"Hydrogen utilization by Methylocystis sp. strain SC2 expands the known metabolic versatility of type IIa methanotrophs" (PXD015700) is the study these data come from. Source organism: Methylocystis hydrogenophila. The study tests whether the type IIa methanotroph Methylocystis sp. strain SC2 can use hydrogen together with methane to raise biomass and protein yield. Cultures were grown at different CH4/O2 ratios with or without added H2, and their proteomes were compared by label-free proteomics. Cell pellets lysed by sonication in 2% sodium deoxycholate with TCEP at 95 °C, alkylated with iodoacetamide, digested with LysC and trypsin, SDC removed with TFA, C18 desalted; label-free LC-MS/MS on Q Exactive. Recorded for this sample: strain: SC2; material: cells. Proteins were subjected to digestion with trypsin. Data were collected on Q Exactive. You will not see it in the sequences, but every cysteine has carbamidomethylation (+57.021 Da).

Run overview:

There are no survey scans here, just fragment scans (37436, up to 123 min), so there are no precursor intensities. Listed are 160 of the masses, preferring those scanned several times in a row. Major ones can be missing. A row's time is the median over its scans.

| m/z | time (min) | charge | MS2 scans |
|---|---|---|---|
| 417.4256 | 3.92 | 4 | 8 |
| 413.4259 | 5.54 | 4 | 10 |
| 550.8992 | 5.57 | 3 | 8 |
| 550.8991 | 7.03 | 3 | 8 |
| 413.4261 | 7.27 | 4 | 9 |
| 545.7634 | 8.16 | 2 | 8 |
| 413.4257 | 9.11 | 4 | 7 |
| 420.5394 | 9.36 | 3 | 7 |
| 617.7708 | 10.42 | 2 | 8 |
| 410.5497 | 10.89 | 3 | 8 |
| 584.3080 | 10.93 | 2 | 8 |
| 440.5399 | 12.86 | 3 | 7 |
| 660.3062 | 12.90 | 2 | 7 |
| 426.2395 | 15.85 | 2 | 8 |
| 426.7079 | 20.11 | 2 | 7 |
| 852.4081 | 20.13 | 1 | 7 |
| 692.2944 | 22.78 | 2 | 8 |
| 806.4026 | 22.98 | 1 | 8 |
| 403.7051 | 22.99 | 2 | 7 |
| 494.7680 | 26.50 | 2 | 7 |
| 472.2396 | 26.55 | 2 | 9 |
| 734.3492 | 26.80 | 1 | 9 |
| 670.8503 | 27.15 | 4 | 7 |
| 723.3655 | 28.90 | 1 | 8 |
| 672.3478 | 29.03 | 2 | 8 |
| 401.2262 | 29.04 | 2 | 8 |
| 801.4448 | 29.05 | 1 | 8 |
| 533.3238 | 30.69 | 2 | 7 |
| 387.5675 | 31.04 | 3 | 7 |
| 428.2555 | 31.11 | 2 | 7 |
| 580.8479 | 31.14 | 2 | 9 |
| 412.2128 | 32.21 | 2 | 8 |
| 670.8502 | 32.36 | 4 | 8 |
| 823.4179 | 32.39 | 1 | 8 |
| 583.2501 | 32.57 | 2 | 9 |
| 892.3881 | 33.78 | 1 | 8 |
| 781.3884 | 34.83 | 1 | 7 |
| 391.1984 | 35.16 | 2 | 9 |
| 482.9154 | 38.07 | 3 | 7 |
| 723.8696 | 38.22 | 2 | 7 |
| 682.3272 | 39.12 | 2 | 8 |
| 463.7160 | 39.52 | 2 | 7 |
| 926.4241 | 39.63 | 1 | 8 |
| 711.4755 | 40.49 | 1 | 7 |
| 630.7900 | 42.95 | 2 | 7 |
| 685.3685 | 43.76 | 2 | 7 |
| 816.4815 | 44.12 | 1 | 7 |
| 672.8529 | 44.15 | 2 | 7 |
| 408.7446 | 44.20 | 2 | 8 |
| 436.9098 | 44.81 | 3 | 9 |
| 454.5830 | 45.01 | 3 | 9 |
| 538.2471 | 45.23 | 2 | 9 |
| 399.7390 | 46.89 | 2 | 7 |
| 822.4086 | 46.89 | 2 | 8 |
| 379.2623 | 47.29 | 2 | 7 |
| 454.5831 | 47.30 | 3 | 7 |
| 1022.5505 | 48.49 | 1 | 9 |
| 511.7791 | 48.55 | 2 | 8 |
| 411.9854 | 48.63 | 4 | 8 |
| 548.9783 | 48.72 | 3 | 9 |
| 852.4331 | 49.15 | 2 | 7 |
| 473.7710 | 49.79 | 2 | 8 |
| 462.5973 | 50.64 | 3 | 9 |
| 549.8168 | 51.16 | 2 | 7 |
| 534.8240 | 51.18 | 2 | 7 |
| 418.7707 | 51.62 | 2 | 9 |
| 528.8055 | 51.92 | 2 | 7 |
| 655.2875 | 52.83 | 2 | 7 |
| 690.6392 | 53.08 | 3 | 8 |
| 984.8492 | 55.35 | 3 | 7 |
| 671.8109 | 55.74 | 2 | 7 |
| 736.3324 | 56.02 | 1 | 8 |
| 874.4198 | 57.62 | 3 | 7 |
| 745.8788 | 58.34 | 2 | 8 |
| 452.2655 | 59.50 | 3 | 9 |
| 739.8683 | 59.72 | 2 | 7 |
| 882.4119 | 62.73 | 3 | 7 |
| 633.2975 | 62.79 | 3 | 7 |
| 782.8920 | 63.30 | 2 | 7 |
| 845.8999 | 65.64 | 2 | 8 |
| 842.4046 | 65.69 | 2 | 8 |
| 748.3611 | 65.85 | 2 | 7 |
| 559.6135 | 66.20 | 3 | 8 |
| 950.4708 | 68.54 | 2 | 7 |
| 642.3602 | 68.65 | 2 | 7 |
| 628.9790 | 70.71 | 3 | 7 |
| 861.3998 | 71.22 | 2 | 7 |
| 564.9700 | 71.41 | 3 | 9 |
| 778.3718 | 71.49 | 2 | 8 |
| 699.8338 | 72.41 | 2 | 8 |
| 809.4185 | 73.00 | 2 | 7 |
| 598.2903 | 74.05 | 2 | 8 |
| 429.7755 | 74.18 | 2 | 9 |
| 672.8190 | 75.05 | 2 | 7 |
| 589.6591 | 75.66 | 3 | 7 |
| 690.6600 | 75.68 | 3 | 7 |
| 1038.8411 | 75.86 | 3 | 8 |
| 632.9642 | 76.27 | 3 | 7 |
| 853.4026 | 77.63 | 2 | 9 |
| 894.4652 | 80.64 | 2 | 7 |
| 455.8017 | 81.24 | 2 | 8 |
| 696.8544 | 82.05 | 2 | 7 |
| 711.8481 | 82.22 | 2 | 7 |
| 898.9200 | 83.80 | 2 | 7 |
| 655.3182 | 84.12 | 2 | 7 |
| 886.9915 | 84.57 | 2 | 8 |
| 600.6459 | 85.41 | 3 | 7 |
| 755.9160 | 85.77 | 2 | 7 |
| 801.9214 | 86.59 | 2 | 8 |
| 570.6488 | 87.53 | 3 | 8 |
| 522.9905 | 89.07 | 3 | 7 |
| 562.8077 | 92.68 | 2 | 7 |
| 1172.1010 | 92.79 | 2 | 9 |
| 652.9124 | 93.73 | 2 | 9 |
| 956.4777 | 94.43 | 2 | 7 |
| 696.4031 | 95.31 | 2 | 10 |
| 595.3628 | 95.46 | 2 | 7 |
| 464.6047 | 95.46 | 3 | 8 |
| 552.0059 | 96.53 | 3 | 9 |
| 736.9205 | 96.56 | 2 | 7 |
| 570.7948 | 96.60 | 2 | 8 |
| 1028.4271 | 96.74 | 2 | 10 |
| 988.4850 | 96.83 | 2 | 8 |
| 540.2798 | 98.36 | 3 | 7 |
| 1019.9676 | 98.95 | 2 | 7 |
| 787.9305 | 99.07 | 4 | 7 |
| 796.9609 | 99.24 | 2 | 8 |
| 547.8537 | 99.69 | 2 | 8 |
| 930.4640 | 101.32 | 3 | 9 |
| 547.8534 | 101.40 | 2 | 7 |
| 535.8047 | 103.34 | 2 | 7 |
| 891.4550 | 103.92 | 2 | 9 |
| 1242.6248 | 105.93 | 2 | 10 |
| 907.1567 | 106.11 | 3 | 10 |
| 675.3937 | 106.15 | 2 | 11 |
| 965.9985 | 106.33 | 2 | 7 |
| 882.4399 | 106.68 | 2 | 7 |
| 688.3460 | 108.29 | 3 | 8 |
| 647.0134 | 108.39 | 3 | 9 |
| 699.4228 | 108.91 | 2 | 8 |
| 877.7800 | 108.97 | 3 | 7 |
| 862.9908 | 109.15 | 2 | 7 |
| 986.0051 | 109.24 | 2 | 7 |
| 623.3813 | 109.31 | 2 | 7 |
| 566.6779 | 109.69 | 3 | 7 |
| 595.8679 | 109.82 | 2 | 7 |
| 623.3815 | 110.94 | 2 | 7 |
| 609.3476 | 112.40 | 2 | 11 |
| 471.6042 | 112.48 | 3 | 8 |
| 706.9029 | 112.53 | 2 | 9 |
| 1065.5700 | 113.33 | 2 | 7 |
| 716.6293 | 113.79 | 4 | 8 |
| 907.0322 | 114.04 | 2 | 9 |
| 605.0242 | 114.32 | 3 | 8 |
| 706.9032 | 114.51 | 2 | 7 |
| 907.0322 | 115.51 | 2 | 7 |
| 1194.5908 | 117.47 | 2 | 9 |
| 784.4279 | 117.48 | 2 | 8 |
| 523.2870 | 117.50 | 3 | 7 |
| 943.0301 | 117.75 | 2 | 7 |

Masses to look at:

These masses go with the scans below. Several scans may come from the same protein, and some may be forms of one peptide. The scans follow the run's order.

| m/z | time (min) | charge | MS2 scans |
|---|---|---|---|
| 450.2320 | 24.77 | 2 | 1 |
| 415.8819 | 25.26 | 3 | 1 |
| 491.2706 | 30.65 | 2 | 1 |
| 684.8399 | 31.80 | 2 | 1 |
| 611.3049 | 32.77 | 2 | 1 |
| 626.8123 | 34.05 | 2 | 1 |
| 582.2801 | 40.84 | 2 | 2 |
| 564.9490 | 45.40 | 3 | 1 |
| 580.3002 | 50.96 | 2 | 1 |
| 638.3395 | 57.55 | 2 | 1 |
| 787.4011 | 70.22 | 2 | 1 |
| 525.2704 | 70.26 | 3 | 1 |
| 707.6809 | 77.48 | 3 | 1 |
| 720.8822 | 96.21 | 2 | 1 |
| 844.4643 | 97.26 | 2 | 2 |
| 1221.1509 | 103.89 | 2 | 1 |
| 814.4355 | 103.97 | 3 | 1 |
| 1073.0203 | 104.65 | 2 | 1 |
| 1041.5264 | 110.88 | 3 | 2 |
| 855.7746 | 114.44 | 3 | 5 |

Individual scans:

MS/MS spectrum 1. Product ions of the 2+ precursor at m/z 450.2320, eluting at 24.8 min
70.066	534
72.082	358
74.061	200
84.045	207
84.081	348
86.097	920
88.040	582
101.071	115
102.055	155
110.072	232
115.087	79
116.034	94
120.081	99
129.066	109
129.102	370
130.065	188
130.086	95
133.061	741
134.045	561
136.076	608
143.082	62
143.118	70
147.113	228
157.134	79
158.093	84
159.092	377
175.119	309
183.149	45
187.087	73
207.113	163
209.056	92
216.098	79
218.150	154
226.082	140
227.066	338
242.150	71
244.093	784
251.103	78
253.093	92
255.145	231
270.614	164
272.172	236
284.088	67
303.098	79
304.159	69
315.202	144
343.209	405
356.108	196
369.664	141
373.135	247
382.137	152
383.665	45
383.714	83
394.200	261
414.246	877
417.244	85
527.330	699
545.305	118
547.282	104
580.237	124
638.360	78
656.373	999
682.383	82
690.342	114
Peaks accounted for: 175.119 [y1] | 272.172 [y2] | 343.209 [y3] | 414.246 [y4] | 527.330 [y5] | 656.373 [y6] | 244.093 [b2] | 373.135 [b3] | 158.093 [y1-NH3] | 255.145 [y2-NH3] | 638.360 [y6-H2O] | 383.714 [y7-H2O++] | 226.082 [b2-H2O] | 227.066 [b2-NH3] | 356.108 [b3-NH3] | 88.040 [a1] | 216.098 [a2] | 115.087 [int(AA-CO)] | 143.082 [int(AA)] | 70.066 [Imm-P] | 84.045 [Imm-E-H2O] | 86.097 [Imm-L/I] | 101.071 [Imm-Q] | 102.055 [Imm-E]
Peptide: DQELAAPR, probability 0.99

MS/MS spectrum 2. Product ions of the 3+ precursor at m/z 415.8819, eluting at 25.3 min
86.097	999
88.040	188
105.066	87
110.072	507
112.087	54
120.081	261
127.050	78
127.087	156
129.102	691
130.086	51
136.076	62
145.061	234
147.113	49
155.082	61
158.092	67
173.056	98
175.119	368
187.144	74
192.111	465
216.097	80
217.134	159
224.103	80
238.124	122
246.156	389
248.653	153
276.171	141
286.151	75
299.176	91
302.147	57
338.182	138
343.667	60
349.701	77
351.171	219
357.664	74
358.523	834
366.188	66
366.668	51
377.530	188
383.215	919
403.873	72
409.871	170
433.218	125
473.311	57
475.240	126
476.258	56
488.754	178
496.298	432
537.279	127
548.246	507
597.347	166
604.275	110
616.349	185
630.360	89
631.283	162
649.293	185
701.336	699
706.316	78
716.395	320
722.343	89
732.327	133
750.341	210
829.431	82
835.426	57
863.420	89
Peaks accounted for: 175.119 [y1] | 246.156 [y2] | 383.215 [y3] | 192.111 [y3++] | 496.298 [y4] | 248.653 [y4++] | 597.347 [y5] | 299.176 [y5++] | 349.701 [y6++] | 286.151 [b2] | 433.218 [b3] | 548.246 [b4] | 649.293 [b5] | 750.341 [b6] | 863.420 [b7] | 158.092 [y1-NH3] | 366.188 [y3-NH3] | 631.283 [b5-H2O] | 732.327 [b6-H2O] | 366.668 [b6-H2O++] | 722.343 [a6] | 835.426 [a7] | 86.097 [Imm-L/I] | 88.040 [Imm-D] | 110.072 [Imm-H] | 112.087 [Imm-R-NH3] | 120.081 [Imm-F]
Peptide: REFDTTLHAR, probability 0.99

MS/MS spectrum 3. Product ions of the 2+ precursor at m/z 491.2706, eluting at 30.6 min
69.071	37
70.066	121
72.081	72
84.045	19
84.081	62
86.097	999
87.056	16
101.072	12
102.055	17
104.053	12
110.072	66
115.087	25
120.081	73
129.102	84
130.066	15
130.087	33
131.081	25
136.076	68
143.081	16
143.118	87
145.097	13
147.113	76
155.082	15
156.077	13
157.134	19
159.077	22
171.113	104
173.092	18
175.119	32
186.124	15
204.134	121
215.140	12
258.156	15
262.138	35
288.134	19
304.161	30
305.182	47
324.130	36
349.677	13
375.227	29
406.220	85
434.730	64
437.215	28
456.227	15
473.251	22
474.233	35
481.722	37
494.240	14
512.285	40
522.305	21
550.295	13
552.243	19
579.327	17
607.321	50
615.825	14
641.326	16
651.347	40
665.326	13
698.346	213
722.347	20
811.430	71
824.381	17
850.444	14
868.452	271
Peaks accounted for: 147.113 [y1] | 262.138 [y2] | 375.227 [y3] | 512.285 [y4] | 641.326 [y5] | 698.346 [y6] | 349.677 [y6++] | 811.430 [y7] | 406.220 [y7++] | 868.452 [y8] | 434.730 [y8++] | 171.113 [b2] | 607.321 [b6] | 304.161 [b6++] | 129.102 [y1-H2O] | 130.087 [y1-NH3] | 850.444 [y8-H2O] | 143.118 [a2] | 579.327 [a6] | 324.130 [int(GEH)] | 437.215 [int(IGEH)] | 84.045 [Imm-E-H2O] | 84.081 [Imm-K-NH3] | 86.097 [Imm-L/I] | 102.055 [Imm-E] | 110.072 [Imm-H]
Peptide: IGIGEHIDK, probability 0.99

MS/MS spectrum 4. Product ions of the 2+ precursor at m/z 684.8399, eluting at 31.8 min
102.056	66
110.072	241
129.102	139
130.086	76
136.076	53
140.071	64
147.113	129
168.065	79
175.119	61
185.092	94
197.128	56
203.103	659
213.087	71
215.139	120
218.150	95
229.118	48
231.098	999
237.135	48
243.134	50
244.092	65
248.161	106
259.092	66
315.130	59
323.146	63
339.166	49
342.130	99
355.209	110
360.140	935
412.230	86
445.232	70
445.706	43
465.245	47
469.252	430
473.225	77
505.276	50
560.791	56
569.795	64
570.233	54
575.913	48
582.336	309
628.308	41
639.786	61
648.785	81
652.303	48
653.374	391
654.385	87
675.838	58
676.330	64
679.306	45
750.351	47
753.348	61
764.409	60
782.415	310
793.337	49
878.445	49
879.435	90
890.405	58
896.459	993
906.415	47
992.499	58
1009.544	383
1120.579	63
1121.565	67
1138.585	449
Peaks accounted for: 147.113 [y1] | 218.150 [y2] | 355.209 [y3] | 412.230 [y4] | 469.252 [y5] | 582.336 [y6] | 653.374 [y7] | 782.415 [y8] | 896.459 [y9] | 1009.544 [y10] | 505.276 [y10++] | 1138.585 [y11] | 569.795 [y11++] | 231.098 [b2] | 360.140 [b3] | 473.225 [b4] | 129.102 [y1-H2O] | 130.086 [y1-NH3] | 764.409 [y8-H2O] | 878.445 [y9-H2O] | 879.435 [y9-NH3] | 1120.579 [y11-H2O] | 1121.565 [y11-NH3] | 560.791 [y11-H2O++] | 213.087 [b2-H2O] | 342.130 [b3-H2O] | 203.103 [a2] | 445.232 [a4] | 675.838 [parent-H2O++] | 676.330 [parent-NH3++] | 215.139 [int(EI-CO)] | 243.134 [int(EI)] | 244.092 [int(NE)] | 259.092 [int(EE)] | 315.130 [int(NEA)] | 323.146 [int(GGHA)] | 102.056 [Imm-E] | 110.072 [Imm-H]
Peptide: TEEINEALGGHAK, probability 0.99

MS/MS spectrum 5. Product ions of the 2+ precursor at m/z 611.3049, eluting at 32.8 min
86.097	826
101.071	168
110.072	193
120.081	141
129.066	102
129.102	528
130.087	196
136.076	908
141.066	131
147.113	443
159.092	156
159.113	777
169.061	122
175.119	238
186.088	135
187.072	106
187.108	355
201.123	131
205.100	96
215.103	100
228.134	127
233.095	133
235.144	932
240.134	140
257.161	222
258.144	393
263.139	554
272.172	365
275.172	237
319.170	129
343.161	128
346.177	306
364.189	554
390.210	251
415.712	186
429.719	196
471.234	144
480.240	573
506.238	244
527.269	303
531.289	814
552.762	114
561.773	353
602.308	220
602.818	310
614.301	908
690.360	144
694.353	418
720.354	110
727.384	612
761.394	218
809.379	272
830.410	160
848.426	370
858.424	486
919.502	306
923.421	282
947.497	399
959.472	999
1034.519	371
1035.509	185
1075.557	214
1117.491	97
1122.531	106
Peaks accounted for: 175.119 [y1] | 319.170 [y3] | 390.210 [y4] | 527.269 [y5] | 614.301 [y6] | 727.384 [y7] | 858.424 [y8] | 429.719 [y8++] | 959.472 [y9] | 480.240 [y9++] | 1122.531 [y10] | 561.773 [y10++] | 263.139 [b2] | 364.189 [b3] | 471.234 [y9-H2O++] | 552.762 [y10-H2O++] | 346.177 [b3-H2O] | 235.144 [a2] | 201.123 [int(LS)] | 205.100 [int(TM-CO)] | 233.095 [int(TM)] | 86.097 [Imm-L/I] | 110.072 [Imm-H] | 136.076 [Imm-Y]
Peptide: VYTMLSHASGR, probability 0.99

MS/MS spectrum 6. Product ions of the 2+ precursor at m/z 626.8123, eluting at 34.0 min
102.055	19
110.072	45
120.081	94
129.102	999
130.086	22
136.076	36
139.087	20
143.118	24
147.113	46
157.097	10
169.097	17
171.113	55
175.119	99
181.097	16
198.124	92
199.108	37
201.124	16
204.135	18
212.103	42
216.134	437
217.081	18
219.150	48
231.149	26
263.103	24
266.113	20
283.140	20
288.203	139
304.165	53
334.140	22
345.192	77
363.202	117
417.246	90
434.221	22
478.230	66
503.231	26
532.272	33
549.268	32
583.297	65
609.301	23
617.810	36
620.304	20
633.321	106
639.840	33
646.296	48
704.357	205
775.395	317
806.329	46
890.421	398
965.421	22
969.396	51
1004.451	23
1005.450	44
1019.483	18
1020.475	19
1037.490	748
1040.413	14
Peaks accounted for: 175.119 [y1] | 288.203 [y2] | 417.246 [y3] | 532.272 [y4] | 633.321 [y5] | 704.357 [y6] | 775.395 [y7] | 890.421 [y8] | 1037.490 [y9] | 583.297 [y10++] | 216.134 [b2] | 363.202 [b3] | 478.230 [b4] | 549.268 [b5] | 620.304 [b6] | 965.421 [b9] | 1019.483 [y9-H2O] | 198.124 [b2-H2O] | 199.108 [b2-NH3] | 345.192 [b3-H2O] | 617.810 [parent-H2O++] | 217.081 [int(TD)] | 263.103 [int(FD)] | 334.140 [int(FDA)] | 102.055 [Imm-E] | 120.081 [Imm-F]
Peptide: SKFDAATDEIR, probability 0.50; alternatively SKFDAATDELR, probability 0.50
These differ only by I and L, which have the same mass.
Likely co-fragmented peptide: NPAYCPDMAGR (2+, m/z 626.26): 212.103 [b2] | 283.140 [b3] | 434.221 [y4] | 646.296 [y6] | 806.329 [y7] | 969.396 [y8]

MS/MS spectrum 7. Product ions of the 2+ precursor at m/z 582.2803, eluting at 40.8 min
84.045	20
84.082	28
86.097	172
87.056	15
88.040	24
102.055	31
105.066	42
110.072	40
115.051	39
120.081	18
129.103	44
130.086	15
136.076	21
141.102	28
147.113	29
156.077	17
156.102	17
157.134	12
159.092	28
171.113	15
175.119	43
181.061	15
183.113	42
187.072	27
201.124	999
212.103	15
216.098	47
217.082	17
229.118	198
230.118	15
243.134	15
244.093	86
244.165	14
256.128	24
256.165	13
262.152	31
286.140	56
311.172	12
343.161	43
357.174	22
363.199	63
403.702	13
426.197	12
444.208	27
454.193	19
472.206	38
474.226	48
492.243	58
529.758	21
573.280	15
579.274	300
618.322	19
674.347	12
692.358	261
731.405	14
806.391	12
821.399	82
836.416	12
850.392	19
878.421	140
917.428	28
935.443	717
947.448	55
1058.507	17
Peaks accounted for: 175.119 [y1] | 262.152 [y2] | 363.199 [y3] | 492.243 [y4] | 579.274 [y5] | 692.358 [y6] | 821.399 [y7] | 878.421 [y8] | 935.443 [y9] | 229.118 [b2] | 286.140 [b3] | 343.161 [b4] | 472.206 [b5] | 474.226 [y4-H2O] | 674.347 [y6-H2O] | 917.428 [y9-H2O] | 454.193 [b5-H2O] | 88.040 [a1] | 201.124 [a2] | 444.208 [a5] | 573.280 [parent-H2O++] | 87.056 [int(GG-CO)] | 115.051 [int(GG)] | 171.113 [int(LG)] | 187.072 [int(GE)] | 217.082 [int(SE)] | 243.134 [int(EL)] | 244.093 [int(GGE)] | 357.174 [int(LGGE)] | 84.045 [Imm-E-H2O] | 86.097 [Imm-L/I] | 102.055 [Imm-E]
Peptide: DLGGELSETSR, probability 0.99

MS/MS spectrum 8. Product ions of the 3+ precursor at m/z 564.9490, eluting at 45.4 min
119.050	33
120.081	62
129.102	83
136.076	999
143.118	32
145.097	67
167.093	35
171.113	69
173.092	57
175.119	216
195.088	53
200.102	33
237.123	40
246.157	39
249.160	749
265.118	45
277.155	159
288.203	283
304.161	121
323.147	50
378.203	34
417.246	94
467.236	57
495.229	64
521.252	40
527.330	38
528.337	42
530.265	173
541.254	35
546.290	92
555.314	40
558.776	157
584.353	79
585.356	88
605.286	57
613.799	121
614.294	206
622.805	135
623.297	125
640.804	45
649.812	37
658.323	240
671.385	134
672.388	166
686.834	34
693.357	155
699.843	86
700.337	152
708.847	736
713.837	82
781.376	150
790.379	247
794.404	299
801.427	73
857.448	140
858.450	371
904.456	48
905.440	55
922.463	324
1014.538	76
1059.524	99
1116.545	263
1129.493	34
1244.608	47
Peaks accounted for: 175.119 [y1] | 288.203 [y2] | 417.246 [y3] | 546.290 [y4] | 693.357 [y5] | 794.404 [y6] | 922.463 [y7] | 1059.524 [y8] | 530.265 [y8++] | 1116.545 [y9] | 558.776 [y9++] | 1244.608 [y10] | 622.805 [y10++] | 658.323 [y11++] | 708.847 [y12++] | 790.379 [y13++] | 277.155 [b2] | 378.203 [b3] | 904.456 [y7-H2O] | 905.440 [y7-NH3] | 613.799 [y10-H2O++] | 614.294 [y10-NH3++] | 649.812 [y11-NH3++] | 699.843 [y12-H2O++] | 700.337 [y12-NH3++] | 781.376 [y13-H2O++] | 249.160 [a2] | 145.097 [int(TA-CO)] | 167.093 [int(GH-CO)] | 173.092 [int(TA)] | 195.088 [int(GH)] | 200.102 [int(AQ)] | 237.123 [int(YT-CO)] | 265.118 [int(YT)] | 323.147 [int(QGH)] | 120.081 [Imm-F] | 136.076 [Imm-Y]
Peptide: LYTAQGHQTFEEIR, probability 0.99
Likely co-fragmented peptide: LGVGESGPALAR (2+, m/z 563.81): 171.113 [b2] | 246.157 [y2] | 527.330 [y5] | 584.353 [y6] | 671.385 [y7] | 857.448 [y9]

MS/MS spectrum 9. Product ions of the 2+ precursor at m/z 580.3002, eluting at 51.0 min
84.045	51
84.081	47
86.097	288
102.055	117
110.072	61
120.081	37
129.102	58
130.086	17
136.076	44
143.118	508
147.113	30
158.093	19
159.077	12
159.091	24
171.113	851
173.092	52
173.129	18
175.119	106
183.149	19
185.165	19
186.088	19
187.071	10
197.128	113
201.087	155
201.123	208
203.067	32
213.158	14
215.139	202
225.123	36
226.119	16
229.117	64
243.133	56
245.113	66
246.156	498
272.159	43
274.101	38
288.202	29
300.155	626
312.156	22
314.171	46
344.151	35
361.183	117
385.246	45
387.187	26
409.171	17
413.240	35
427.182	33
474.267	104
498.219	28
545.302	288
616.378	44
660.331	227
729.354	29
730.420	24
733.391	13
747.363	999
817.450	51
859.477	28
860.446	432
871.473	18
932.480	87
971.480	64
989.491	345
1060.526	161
Peaks accounted for: 175.119 [y1] | 660.331 [y6] | 747.363 [y7] | 860.446 [y8] | 989.491 [y9] | 1060.526 [y10] | 171.113 [b2] | 300.155 [b3] | 413.240 [b4] | 158.093 [y1-NH3] | 729.354 [y7-H2O] | 971.480 [y9-H2O] | 143.118 [a2] | 272.159 [a3] | 385.246 [a4] | 173.092 [int(AE-CO)] | 173.129 [int(IS-CO)] | 201.087 [int(AE)] | 201.123 [int(IS)] | 215.139 [int(EI-CO)] | 225.123 [int(EI-H2O)] | 243.133 [int(EI)] | 314.171 [int(AEI)] | 387.187 [int(EISG)] | 84.045 [Imm-E-H2O] | 86.097 [Imm-L/I] | 102.055 [Imm-E]
Peptide: VAEISGALDER, probability 0.99
Likely co-fragmented peptide: DLDSNASALVR (2+, m/z 580.80): 229.117 [b2] | 616.378 [y6] | 730.420 [y7] | 817.450 [y8] | 932.480 [y9]

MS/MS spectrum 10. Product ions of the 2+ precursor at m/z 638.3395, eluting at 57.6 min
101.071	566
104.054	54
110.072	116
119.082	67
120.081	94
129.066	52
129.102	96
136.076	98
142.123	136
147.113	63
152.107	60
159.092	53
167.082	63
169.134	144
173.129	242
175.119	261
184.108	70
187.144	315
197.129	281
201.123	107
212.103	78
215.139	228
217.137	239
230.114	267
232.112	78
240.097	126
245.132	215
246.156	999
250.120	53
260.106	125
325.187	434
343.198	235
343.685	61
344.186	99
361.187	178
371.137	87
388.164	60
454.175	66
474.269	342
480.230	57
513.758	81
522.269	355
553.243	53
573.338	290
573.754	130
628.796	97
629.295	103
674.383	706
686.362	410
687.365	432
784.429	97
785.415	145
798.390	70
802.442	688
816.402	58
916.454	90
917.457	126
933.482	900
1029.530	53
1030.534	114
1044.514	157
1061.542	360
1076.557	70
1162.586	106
Peaks accounted for: 175.119 [y1] | 246.156 [y2] | 361.187 [y3] | 474.269 [y4] | 573.338 [y5] | 674.383 [y6] | 802.442 [y7] | 933.482 [y8] | 1061.542 [y9] | 1162.586 [y10] | 215.139 [b2] | 343.198 [b3] | 784.429 [y7-H2O] | 785.415 [y7-NH3] | 916.454 [y8-NH3] | 1044.514 [y9-NH3] | 522.269 [y9-H2O++] | 197.129 [b2-H2O] | 325.187 [b3-H2O] | 187.144 [a2] | 173.129 [int(TV-CO)] | 201.123 [int(TV)] | 212.103 [int(TQ-H2O)] | 230.114 [int(TQ)] | 232.112 [int(QM-CO)] | 260.106 [int(QM)] | 388.164 [int(QMQ)] | 101.071 [Imm-Q] | 104.054 [Imm-M]
Peptide: LTQMQTVLDAR, probability 0.99

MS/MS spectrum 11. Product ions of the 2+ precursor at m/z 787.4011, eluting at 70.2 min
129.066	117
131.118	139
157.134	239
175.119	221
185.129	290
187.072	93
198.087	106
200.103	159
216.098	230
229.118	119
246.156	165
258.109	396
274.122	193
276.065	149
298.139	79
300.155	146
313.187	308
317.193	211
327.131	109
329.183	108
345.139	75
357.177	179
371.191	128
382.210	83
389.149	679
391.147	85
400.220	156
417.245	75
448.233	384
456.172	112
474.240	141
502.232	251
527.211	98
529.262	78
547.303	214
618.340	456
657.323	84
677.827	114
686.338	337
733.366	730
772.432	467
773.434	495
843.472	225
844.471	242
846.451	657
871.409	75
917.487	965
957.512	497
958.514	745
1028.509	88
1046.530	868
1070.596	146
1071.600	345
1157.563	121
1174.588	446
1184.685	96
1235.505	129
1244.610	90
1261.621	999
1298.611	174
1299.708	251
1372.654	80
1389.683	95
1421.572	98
Peaks accounted for: 175.119 [y1] | 246.156 [y2] | 317.193 [y3] | 448.233 [y4] | 547.303 [y5] | 618.340 [y6] | 733.366 [y7] | 846.451 [y8] | 917.487 [y9] | 1046.530 [y10] | 1174.588 [y11] | 1261.621 [y12] | 1389.683 [y13] | 185.129 [b2] | 313.187 [b3] | 400.220 [b4] | 657.323 [b6] | 1157.563 [y11-NH3] | 1372.654 [y13-NH3] | 686.338 [y13-H2O++] | 382.210 [b4-H2O] | 157.134 [a2] | 187.072 [int(DA)] | 198.087 [int(QS-H2O)] | 200.103 [int(AQ)] | 216.098 [int(QS)] | 229.118 [int(LD)] | 258.109 [int(QE)] | 274.122 [int(MAA)] | 300.155 [int(ALD)] | 327.131 [int(SQE-H2O)] | 345.139 [int(SQE)] | 371.191 [int(ALDA)]
Peptide: LAQSQEALDAVMAAR, probability 0.99

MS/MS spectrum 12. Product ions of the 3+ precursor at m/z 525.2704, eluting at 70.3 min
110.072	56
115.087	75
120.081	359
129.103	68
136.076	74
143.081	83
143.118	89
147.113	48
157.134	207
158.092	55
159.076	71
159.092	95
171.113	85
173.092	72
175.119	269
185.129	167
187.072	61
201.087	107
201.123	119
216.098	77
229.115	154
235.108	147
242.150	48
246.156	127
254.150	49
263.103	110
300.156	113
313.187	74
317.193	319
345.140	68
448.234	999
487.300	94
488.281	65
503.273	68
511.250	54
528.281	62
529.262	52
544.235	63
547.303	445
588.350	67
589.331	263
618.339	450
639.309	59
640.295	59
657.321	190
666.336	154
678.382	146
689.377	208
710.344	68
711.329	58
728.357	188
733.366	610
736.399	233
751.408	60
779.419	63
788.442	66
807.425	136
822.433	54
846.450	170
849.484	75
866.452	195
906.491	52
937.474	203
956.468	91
The same neutral mass as scan 11, in a different charge state and at about the same time. Recurring here: scan 11's y1, y2, y3, y4, y5, y6, y7 and y8.
Peaks accounted for: 175.119 [y1] | 246.156 [y2] | 317.193 [y3] | 448.234 [y4] | 547.303 [y5] | 618.339 [y6] | 733.366 [y7] | 846.450 [y8] | 185.129 [b2] | 313.187 [b3] | 528.281 [b5] | 657.321 [b6] | 728.357 [b7] | 956.468 [b9] | 158.092 [y1-NH3] | 511.250 [b5-NH3] | 639.309 [b6-H2O] | 640.295 [b6-NH3] | 710.344 [b7-H2O] | 711.329 [b7-NH3] | 157.134 [a2] | 143.118 [int(AV-CO)] | 159.076 [int(DA-CO)] | 171.113 [int(AV)] | 173.092 [int(EA-CO)] | 187.072 [int(DA)] | 201.087 [int(EA)] | 216.098 [int(QS)] | 300.156 [int(ALD)] | 345.140 [int(SQE)]
Peptide: LAQSQEALDAVMAAR, probability 0.99
Likely co-fragmented peptide: AAVEGLFDVK (2+, m/z 524.79): 143.081 [b2] | 147.113 [y1] | 242.150 [b3] | 678.382 [y6] | 807.425 [y7] | 906.491 [y8]

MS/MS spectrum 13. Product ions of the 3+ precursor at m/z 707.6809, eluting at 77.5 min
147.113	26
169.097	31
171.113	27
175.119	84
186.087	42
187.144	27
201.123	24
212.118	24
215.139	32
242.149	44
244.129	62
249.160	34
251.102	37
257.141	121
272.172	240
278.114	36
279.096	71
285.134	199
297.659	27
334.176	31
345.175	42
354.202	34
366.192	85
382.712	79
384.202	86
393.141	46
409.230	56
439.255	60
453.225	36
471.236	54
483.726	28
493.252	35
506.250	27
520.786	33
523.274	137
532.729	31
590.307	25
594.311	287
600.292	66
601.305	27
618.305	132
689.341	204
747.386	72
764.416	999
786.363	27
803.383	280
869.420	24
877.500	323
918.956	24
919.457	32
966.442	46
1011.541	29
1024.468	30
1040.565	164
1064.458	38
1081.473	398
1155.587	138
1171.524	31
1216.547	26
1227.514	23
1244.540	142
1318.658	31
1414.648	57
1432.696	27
Peaks accounted for: 175.119 [y1] | 272.172 [y2] | 409.230 [y3] | 523.274 [y4] | 594.311 [y5] | 297.659 [y5++] | 354.202 [y6++] | 764.416 [y7] | 382.712 [y7++] | 877.500 [y8] | 439.255 [y8++] | 1040.565 [y9] | 520.786 [y9++] | 1155.587 [y10] | 1318.658 [y11] | 1432.696 [y12] | 869.420 [y15++] | 918.956 [y16++] | 285.134 [b2] | 384.202 [b3] | 471.236 [b4] | 618.305 [b5] | 689.341 [b6] | 345.175 [b6++] | 803.383 [b7] | 966.442 [b8] | 483.726 [b8++] | 1081.473 [b9] | 1244.540 [b10] | 1414.648 [b12] | 506.250 [y4-NH3] | 747.386 [y7-NH3] | 366.192 [b3-H2O] | 453.225 [b4-H2O] | 600.292 [b5-H2O] | 786.363 [b7-NH3] | 532.729 [b9-NH3++] | 1227.514 [b10-NH3] | 257.141 [a2] | 590.307 [a5] | 1216.547 [a10] | 171.113 [int(LG)] | 186.087 [int(AN)] | 242.149 [int(GLA)] | 251.102 [int(YD-CO)] | 278.114 [int(NY)] | 279.096 [int(YD)] | 334.176 [int(FVS)] | 393.141 [int(NYD)] | 919.457 [y16++ isotope]
Peptide: HFVSFANYDYLGLANHPR, probability 0.99

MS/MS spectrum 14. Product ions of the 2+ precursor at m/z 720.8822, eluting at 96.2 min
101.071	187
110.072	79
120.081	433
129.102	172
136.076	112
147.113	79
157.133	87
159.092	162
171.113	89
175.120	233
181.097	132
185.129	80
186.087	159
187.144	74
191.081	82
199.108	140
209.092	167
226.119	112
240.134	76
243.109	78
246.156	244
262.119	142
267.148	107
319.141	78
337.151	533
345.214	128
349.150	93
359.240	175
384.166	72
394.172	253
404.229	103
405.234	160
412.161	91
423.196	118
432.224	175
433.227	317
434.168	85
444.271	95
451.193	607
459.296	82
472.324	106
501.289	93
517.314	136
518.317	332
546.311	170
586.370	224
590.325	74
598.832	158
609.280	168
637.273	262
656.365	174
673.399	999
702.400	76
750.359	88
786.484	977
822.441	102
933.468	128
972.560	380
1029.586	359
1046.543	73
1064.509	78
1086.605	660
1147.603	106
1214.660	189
Peaks accounted for: 175.120 [y1] | 246.156 [y2] | 359.240 [y3] | 472.324 [y4] | 586.370 [y5] | 673.399 [y6] | 786.484 [y7] | 972.560 [y8] | 1029.586 [y9] | 1086.605 [y10] | 1214.660 [y11] | 656.365 [y12++] | 598.832 [y11-H2O++] | 209.092 [b2-H2O] | 337.151 [b3-H2O] | 394.172 [b4-H2O] | 451.193 [b5-H2O] | 637.273 [b6-H2O] | 750.359 [b7-H2O] | 1064.509 [b10-H2O] | 199.108 [a2] | 157.133 [int(LA-CO)] | 185.129 [int(LA)] | 186.087 [int(QG)] | 226.119 [int(PQ)] | 243.109 [int(QGG)] | 101.071 [Imm-Q] | 159.092 [Imm-W]
Peptide: EPQGGWLSNLLAR, probability 0.99

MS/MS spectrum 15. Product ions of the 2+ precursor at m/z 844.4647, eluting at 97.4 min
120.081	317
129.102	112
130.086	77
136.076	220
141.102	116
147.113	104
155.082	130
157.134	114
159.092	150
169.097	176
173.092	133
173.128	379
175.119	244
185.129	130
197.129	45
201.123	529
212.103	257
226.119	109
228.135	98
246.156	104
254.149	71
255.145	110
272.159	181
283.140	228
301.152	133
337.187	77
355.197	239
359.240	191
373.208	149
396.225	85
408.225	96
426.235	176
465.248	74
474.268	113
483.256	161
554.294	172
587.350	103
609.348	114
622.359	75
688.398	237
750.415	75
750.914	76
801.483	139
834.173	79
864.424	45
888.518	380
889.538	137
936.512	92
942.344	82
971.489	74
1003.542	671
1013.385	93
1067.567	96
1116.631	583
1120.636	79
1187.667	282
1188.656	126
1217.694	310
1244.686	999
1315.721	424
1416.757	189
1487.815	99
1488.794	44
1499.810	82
Peaks accounted for: 175.119 [y1] | 246.156 [y2] | 359.240 [y3] | 474.268 [y4] | 587.350 [y5] | 688.398 [y6] | 801.483 [y7] | 888.518 [y8] | 1003.542 [y9] | 1116.631 [y10] | 1187.667 [y11] | 1244.686 [y12] | 1315.721 [y13] | 1416.757 [y14] | 1487.815 [y15] | 201.123 [b2] | 272.159 [b3] | 373.208 [b4] | 254.149 [b3-H2O] | 355.197 [b4-H2O] | 426.235 [b5-H2O] | 483.256 [b6-H2O] | 554.294 [b7-H2O] | 173.128 [a2] | 155.082 [int(AT-H2O)] | 157.134 [int(LA-CO)] | 173.092 [int(AT)] | 185.129 [int(LA)] | 301.152 [int(ATAG)]
Peptide: SLATAGALDSLTLDIAR, probability 0.99

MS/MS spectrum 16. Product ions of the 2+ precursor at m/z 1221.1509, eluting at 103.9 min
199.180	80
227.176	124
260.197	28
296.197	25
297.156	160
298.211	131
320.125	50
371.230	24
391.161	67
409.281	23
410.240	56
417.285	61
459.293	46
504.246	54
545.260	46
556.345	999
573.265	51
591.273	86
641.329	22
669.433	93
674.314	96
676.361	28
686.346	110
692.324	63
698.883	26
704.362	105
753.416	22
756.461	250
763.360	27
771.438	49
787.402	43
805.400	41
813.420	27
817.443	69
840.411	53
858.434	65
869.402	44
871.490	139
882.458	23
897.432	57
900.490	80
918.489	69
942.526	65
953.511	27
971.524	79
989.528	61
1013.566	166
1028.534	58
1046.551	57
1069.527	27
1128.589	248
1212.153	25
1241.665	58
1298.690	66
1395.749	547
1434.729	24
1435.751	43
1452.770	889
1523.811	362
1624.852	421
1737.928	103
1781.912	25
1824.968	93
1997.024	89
Peaks accounted for: 260.197 [y2] | 459.293 [y4] | 556.345 [y5] | 669.433 [y6] | 756.461 [y7] | 871.490 [y8] | 1128.589 [y11] | 1241.665 [y12] | 1298.690 [y13] | 1395.749 [y14] | 1452.770 [y15] | 1523.811 [y16] | 1624.852 [y17] | 1737.928 [y18] | 1824.968 [y19] | 1997.024 [y21] | 227.176 [b2] | 298.211 [b3] | 704.362 [b7] | 817.443 [b8] | 918.489 [b9] | 989.528 [b10] | 1046.551 [b11] | 371.230 [y3-NH3] | 1435.751 [y15-NH3] | 686.346 [b7-H2O] | 900.490 [b9-H2O] | 971.524 [b10-H2O] | 1028.534 [b11-H2O] | 199.180 [a2] | 1212.153 [parent-H2O++] | 297.156 [int(PAQ)] | 320.125 [int(FGD)] | 391.161 [int(AFGD)] | 410.240 [int(LPAQ)]
Peptide: ILAFGDSLTAGPGIGAEDSLPAQLK, probability 0.98

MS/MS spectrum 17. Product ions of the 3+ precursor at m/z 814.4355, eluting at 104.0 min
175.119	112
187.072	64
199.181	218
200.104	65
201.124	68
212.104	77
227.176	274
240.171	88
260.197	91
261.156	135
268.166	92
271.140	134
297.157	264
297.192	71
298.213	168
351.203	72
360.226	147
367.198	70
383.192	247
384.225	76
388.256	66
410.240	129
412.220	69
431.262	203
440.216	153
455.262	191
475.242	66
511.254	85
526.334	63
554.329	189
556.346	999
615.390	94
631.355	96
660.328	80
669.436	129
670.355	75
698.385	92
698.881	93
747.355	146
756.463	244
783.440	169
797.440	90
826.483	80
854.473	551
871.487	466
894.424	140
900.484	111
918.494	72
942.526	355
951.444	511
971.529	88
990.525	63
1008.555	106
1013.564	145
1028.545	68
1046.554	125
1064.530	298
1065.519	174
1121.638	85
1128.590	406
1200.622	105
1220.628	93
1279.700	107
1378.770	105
The same neutral mass as scan 16, at another charge and at about the same time. Recurring here: scan 16's b9, b11, y2, y5, y6, y7, y8 and y11.
Peaks accounted for: 260.197 [y2] | 388.256 [y3] | 556.346 [y5] | 669.436 [y6] | 756.463 [y7] | 871.487 [y8] | 1128.590 [y11] | 698.385 [y14++] | 227.176 [b2] | 298.213 [b3] | 918.494 [b9] | 1046.554 [b11] | 1200.622 [b13] | 900.484 [b9-H2O] | 971.529 [b10-H2O] | 1028.545 [b11-H2O] | 199.181 [a2] | 200.104 [int(AQ)] | 201.124 [int(SL)] | 212.104 [int(GPG)] | 268.166 [int(PGI)] | 297.157 [int(PAQ)] | 410.240 [int(LPAQ)] | 698.881 [y14++ isotope]
Peptide: ILAFGDSLTAGPGIGAEDSLPAQLK, probability 0.95

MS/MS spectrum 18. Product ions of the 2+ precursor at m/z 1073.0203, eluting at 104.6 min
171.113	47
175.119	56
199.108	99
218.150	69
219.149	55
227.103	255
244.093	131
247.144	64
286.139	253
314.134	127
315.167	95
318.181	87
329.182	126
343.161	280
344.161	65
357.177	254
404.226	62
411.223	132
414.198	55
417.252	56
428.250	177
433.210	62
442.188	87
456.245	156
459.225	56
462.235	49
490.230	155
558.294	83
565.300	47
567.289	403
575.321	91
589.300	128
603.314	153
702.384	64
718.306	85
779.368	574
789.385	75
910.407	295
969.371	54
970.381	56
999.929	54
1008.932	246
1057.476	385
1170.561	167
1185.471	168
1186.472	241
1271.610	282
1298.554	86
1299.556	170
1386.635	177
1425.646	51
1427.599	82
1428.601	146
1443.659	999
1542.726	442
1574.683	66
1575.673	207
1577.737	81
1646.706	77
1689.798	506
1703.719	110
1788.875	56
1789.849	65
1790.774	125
Peaks accounted for: 175.119 [y1] | 404.226 [y4] | 567.289 [y5] | 779.368 [y7] | 910.407 [y8] | 1057.476 [y9] | 1170.561 [y10] | 1271.610 [y11] | 1386.635 [y12] | 1443.659 [y13] | 1542.726 [y14] | 1689.798 [y15] | 1788.875 [y16] | 171.113 [b2] | 286.139 [b3] | 357.177 [b4] | 456.245 [b5] | 603.314 [b6] | 702.384 [b7] | 1425.646 [y13-H2O] | 329.182 [a4] | 428.250 [a5] | 575.321 [a6] | 219.149 [int(VF-CO)] | 244.093 [int(GDA)] | 247.144 [int(VF)] | 318.181 [int(AVF)] | 343.161 [int(GDAV)] | 417.252 [int(AVFV)] | 433.210 [int(DAVF)]
Peptide: IGDAVFVGDTLFMPDYGTAR, probability 0.75; alternatively IGDAVFVGDTIFMPDYGTAR, probability 0.20
These differ only by I and L, which have the same mass.

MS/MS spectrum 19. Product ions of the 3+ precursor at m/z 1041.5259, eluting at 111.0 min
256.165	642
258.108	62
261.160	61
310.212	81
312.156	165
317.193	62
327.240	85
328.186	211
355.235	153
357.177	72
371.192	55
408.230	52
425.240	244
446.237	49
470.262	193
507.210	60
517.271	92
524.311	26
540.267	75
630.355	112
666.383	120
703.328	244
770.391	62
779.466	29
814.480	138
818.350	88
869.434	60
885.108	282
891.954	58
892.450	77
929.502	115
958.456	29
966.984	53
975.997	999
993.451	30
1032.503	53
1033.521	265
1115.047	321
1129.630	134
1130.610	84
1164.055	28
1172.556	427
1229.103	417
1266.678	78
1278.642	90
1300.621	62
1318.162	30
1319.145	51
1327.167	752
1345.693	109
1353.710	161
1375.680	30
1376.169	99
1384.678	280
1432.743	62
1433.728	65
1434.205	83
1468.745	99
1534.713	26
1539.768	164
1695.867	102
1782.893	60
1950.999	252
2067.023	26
Peaks accounted for: 317.193 [y3] | 446.237 [y4] | 517.271 [y5] | 630.355 [y6] | 814.480 [y8] | 929.502 [y9] | 1129.630 [y11] | 1266.678 [y12] | 1353.710 [y13] | 1468.745 [y14] | 1539.768 [y15] | 770.391 [y15++] | 1695.867 [y17] | 1782.893 [y18] | 891.954 [y18++] | 1950.999 [y20] | 975.997 [y20++] | 1033.521 [y21++] | 1115.047 [y22++] | 1172.556 [y23++] | 1229.103 [y24++] | 1278.642 [y25++] | 1327.167 [y26++] | 1384.678 [y27++] | 1434.205 [y28++] | 256.165 [b3] | 355.235 [b4] | 470.262 [b5] | 666.383 [b7] | 779.466 [b8] | 966.984 [y20-H2O++] | 1164.055 [y23-NH3++] | 1318.162 [y26-H2O++] | 1375.680 [y27-H2O++] | 1376.169 [y27-NH3++] | 327.240 [a4] | 310.212 [int(PVL)] | 312.156 [int(VDP)] | 328.186 [int(IVD)] | 425.240 [int(IVDP)] | 507.210 [int(LDYD)] | 703.328 [int(PVLDYD)] | 892.450 [y18++ isotope]
Peptide: AAIVDPVLDYDPASGVADSHSIDAILAEAAR, probability 0.99

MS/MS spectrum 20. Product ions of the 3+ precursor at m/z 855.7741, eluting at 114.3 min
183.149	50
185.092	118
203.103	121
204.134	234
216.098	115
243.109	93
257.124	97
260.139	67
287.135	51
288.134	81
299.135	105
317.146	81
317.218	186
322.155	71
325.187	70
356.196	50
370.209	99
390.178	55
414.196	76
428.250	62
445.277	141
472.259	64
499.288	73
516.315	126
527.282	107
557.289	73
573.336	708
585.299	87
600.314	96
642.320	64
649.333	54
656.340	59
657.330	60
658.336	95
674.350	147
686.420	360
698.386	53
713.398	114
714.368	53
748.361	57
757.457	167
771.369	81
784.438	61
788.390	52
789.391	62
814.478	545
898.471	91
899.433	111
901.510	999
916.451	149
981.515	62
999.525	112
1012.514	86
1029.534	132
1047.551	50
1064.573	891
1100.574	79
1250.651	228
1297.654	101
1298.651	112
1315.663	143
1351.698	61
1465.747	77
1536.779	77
Peaks accounted for: -
Peptide: no reliable match

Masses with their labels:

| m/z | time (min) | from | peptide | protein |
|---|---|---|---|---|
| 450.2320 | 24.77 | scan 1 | DQELAAPR | MBL fold metallo-hydrolase (A0ABX6EIP1) |
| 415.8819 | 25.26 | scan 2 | REFDTTLHAR | Apolipoprotein acyltransferase (A0ABX6EM46) |
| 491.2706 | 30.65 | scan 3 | IGIGEHIDK | MBL fold metallo-hydrolase (A0ABX6EIP1) |
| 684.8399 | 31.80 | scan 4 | TEEINEALGGHAK | Apolipoprotein acyltransferase (A0ABX6EM46) |
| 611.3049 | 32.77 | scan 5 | VYTMLSHASGR | Apolipoprotein acyltransferase (A0ABX6EM46) |
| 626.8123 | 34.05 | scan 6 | SKFDAATDEIR (I or L uncertain) | Apolipoprotein acyltransferase (A0ABX6EM46) |
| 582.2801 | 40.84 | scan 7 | DLGGELSETSR | Apolipoprotein acyltransferase (A0ABX6EM46) |
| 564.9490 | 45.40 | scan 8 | LYTAQGHQTFEEIR | Apolipoprotein acyltransferase (A0ABX6EM46) |
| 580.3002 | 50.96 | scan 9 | VAEISGALDER | Apolipoprotein acyltransferase (A0ABX6EM46) |
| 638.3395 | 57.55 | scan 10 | LTQMQTVLDAR | Apolipoprotein acyltransferase (A0ABX6EM46) |
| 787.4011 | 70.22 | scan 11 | LAQSQEALDAVMAAR | Apolipoprotein acyltransferase (A0ABX6EM46) |
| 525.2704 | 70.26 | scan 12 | LAQSQEALDAVMAAR | Apolipoprotein acyltransferase (A0ABX6EM46) |
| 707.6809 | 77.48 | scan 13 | HFVSFANYDYLGLANHPR | Aminotransferase class I/II-fold pyridoxal phosphate-dependent enzyme (A0ABX6ENQ8) |
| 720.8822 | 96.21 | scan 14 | EPQGGWLSNLLAR | Apolipoprotein acyltransferase (A0ABX6EM46) |
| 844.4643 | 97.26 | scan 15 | SLATAGALDSLTLDIAR | Apolipoprotein acyltransferase (A0ABX6EM46) |
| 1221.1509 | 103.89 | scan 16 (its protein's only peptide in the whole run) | ILAFGDSLTAGPGIGAEDSLPAQLK | Arylesterase (A0ABX6EC45) (rests on one peptide) |
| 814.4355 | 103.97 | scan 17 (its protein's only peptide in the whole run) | ILAFGDSLTAGPGIGAEDSLPAQLK | Arylesterase (A0ABX6EC45) (rests on one peptide) |
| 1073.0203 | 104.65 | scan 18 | IGDAVFVGDTLFMPDYGTAR (I or L uncertain) | MBL fold metallo-hydrolase (A0ABX6EIP1) |
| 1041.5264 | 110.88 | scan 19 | AAIVDPVLDYDPASGVADSHSIDAILAEAAR | MBL fold metallo-hydrolase (A0ABX6EIP1) |
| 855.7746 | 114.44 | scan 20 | unassigned | - |

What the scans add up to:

- Scans 1, 3, 18 and 19: 4 peptides of MBL fold metallo-hydrolase (F7D13_09800, A0ABX6EIP1, Methylocystis rosea). These scans cover residues 30-60, 92-100, 155-174 and 248-255 of its 295 residues.
- Scans 2, 4, 5, 6, 7, 8, 9, 10, 11, 12, 14 and 15: 11 peptides of Apolipoprotein acyltransferase (F7D13_14795, A0ABX6EM46, Methylocystis rosea). These scans cover residues 1382-1394, 1449-1458, 1470-1491, 1650-1664, 1706-1716, 1764-1774, 1873-1885, 1901-1917, 1944-1957 and 2005-2015 of its 2017 residues.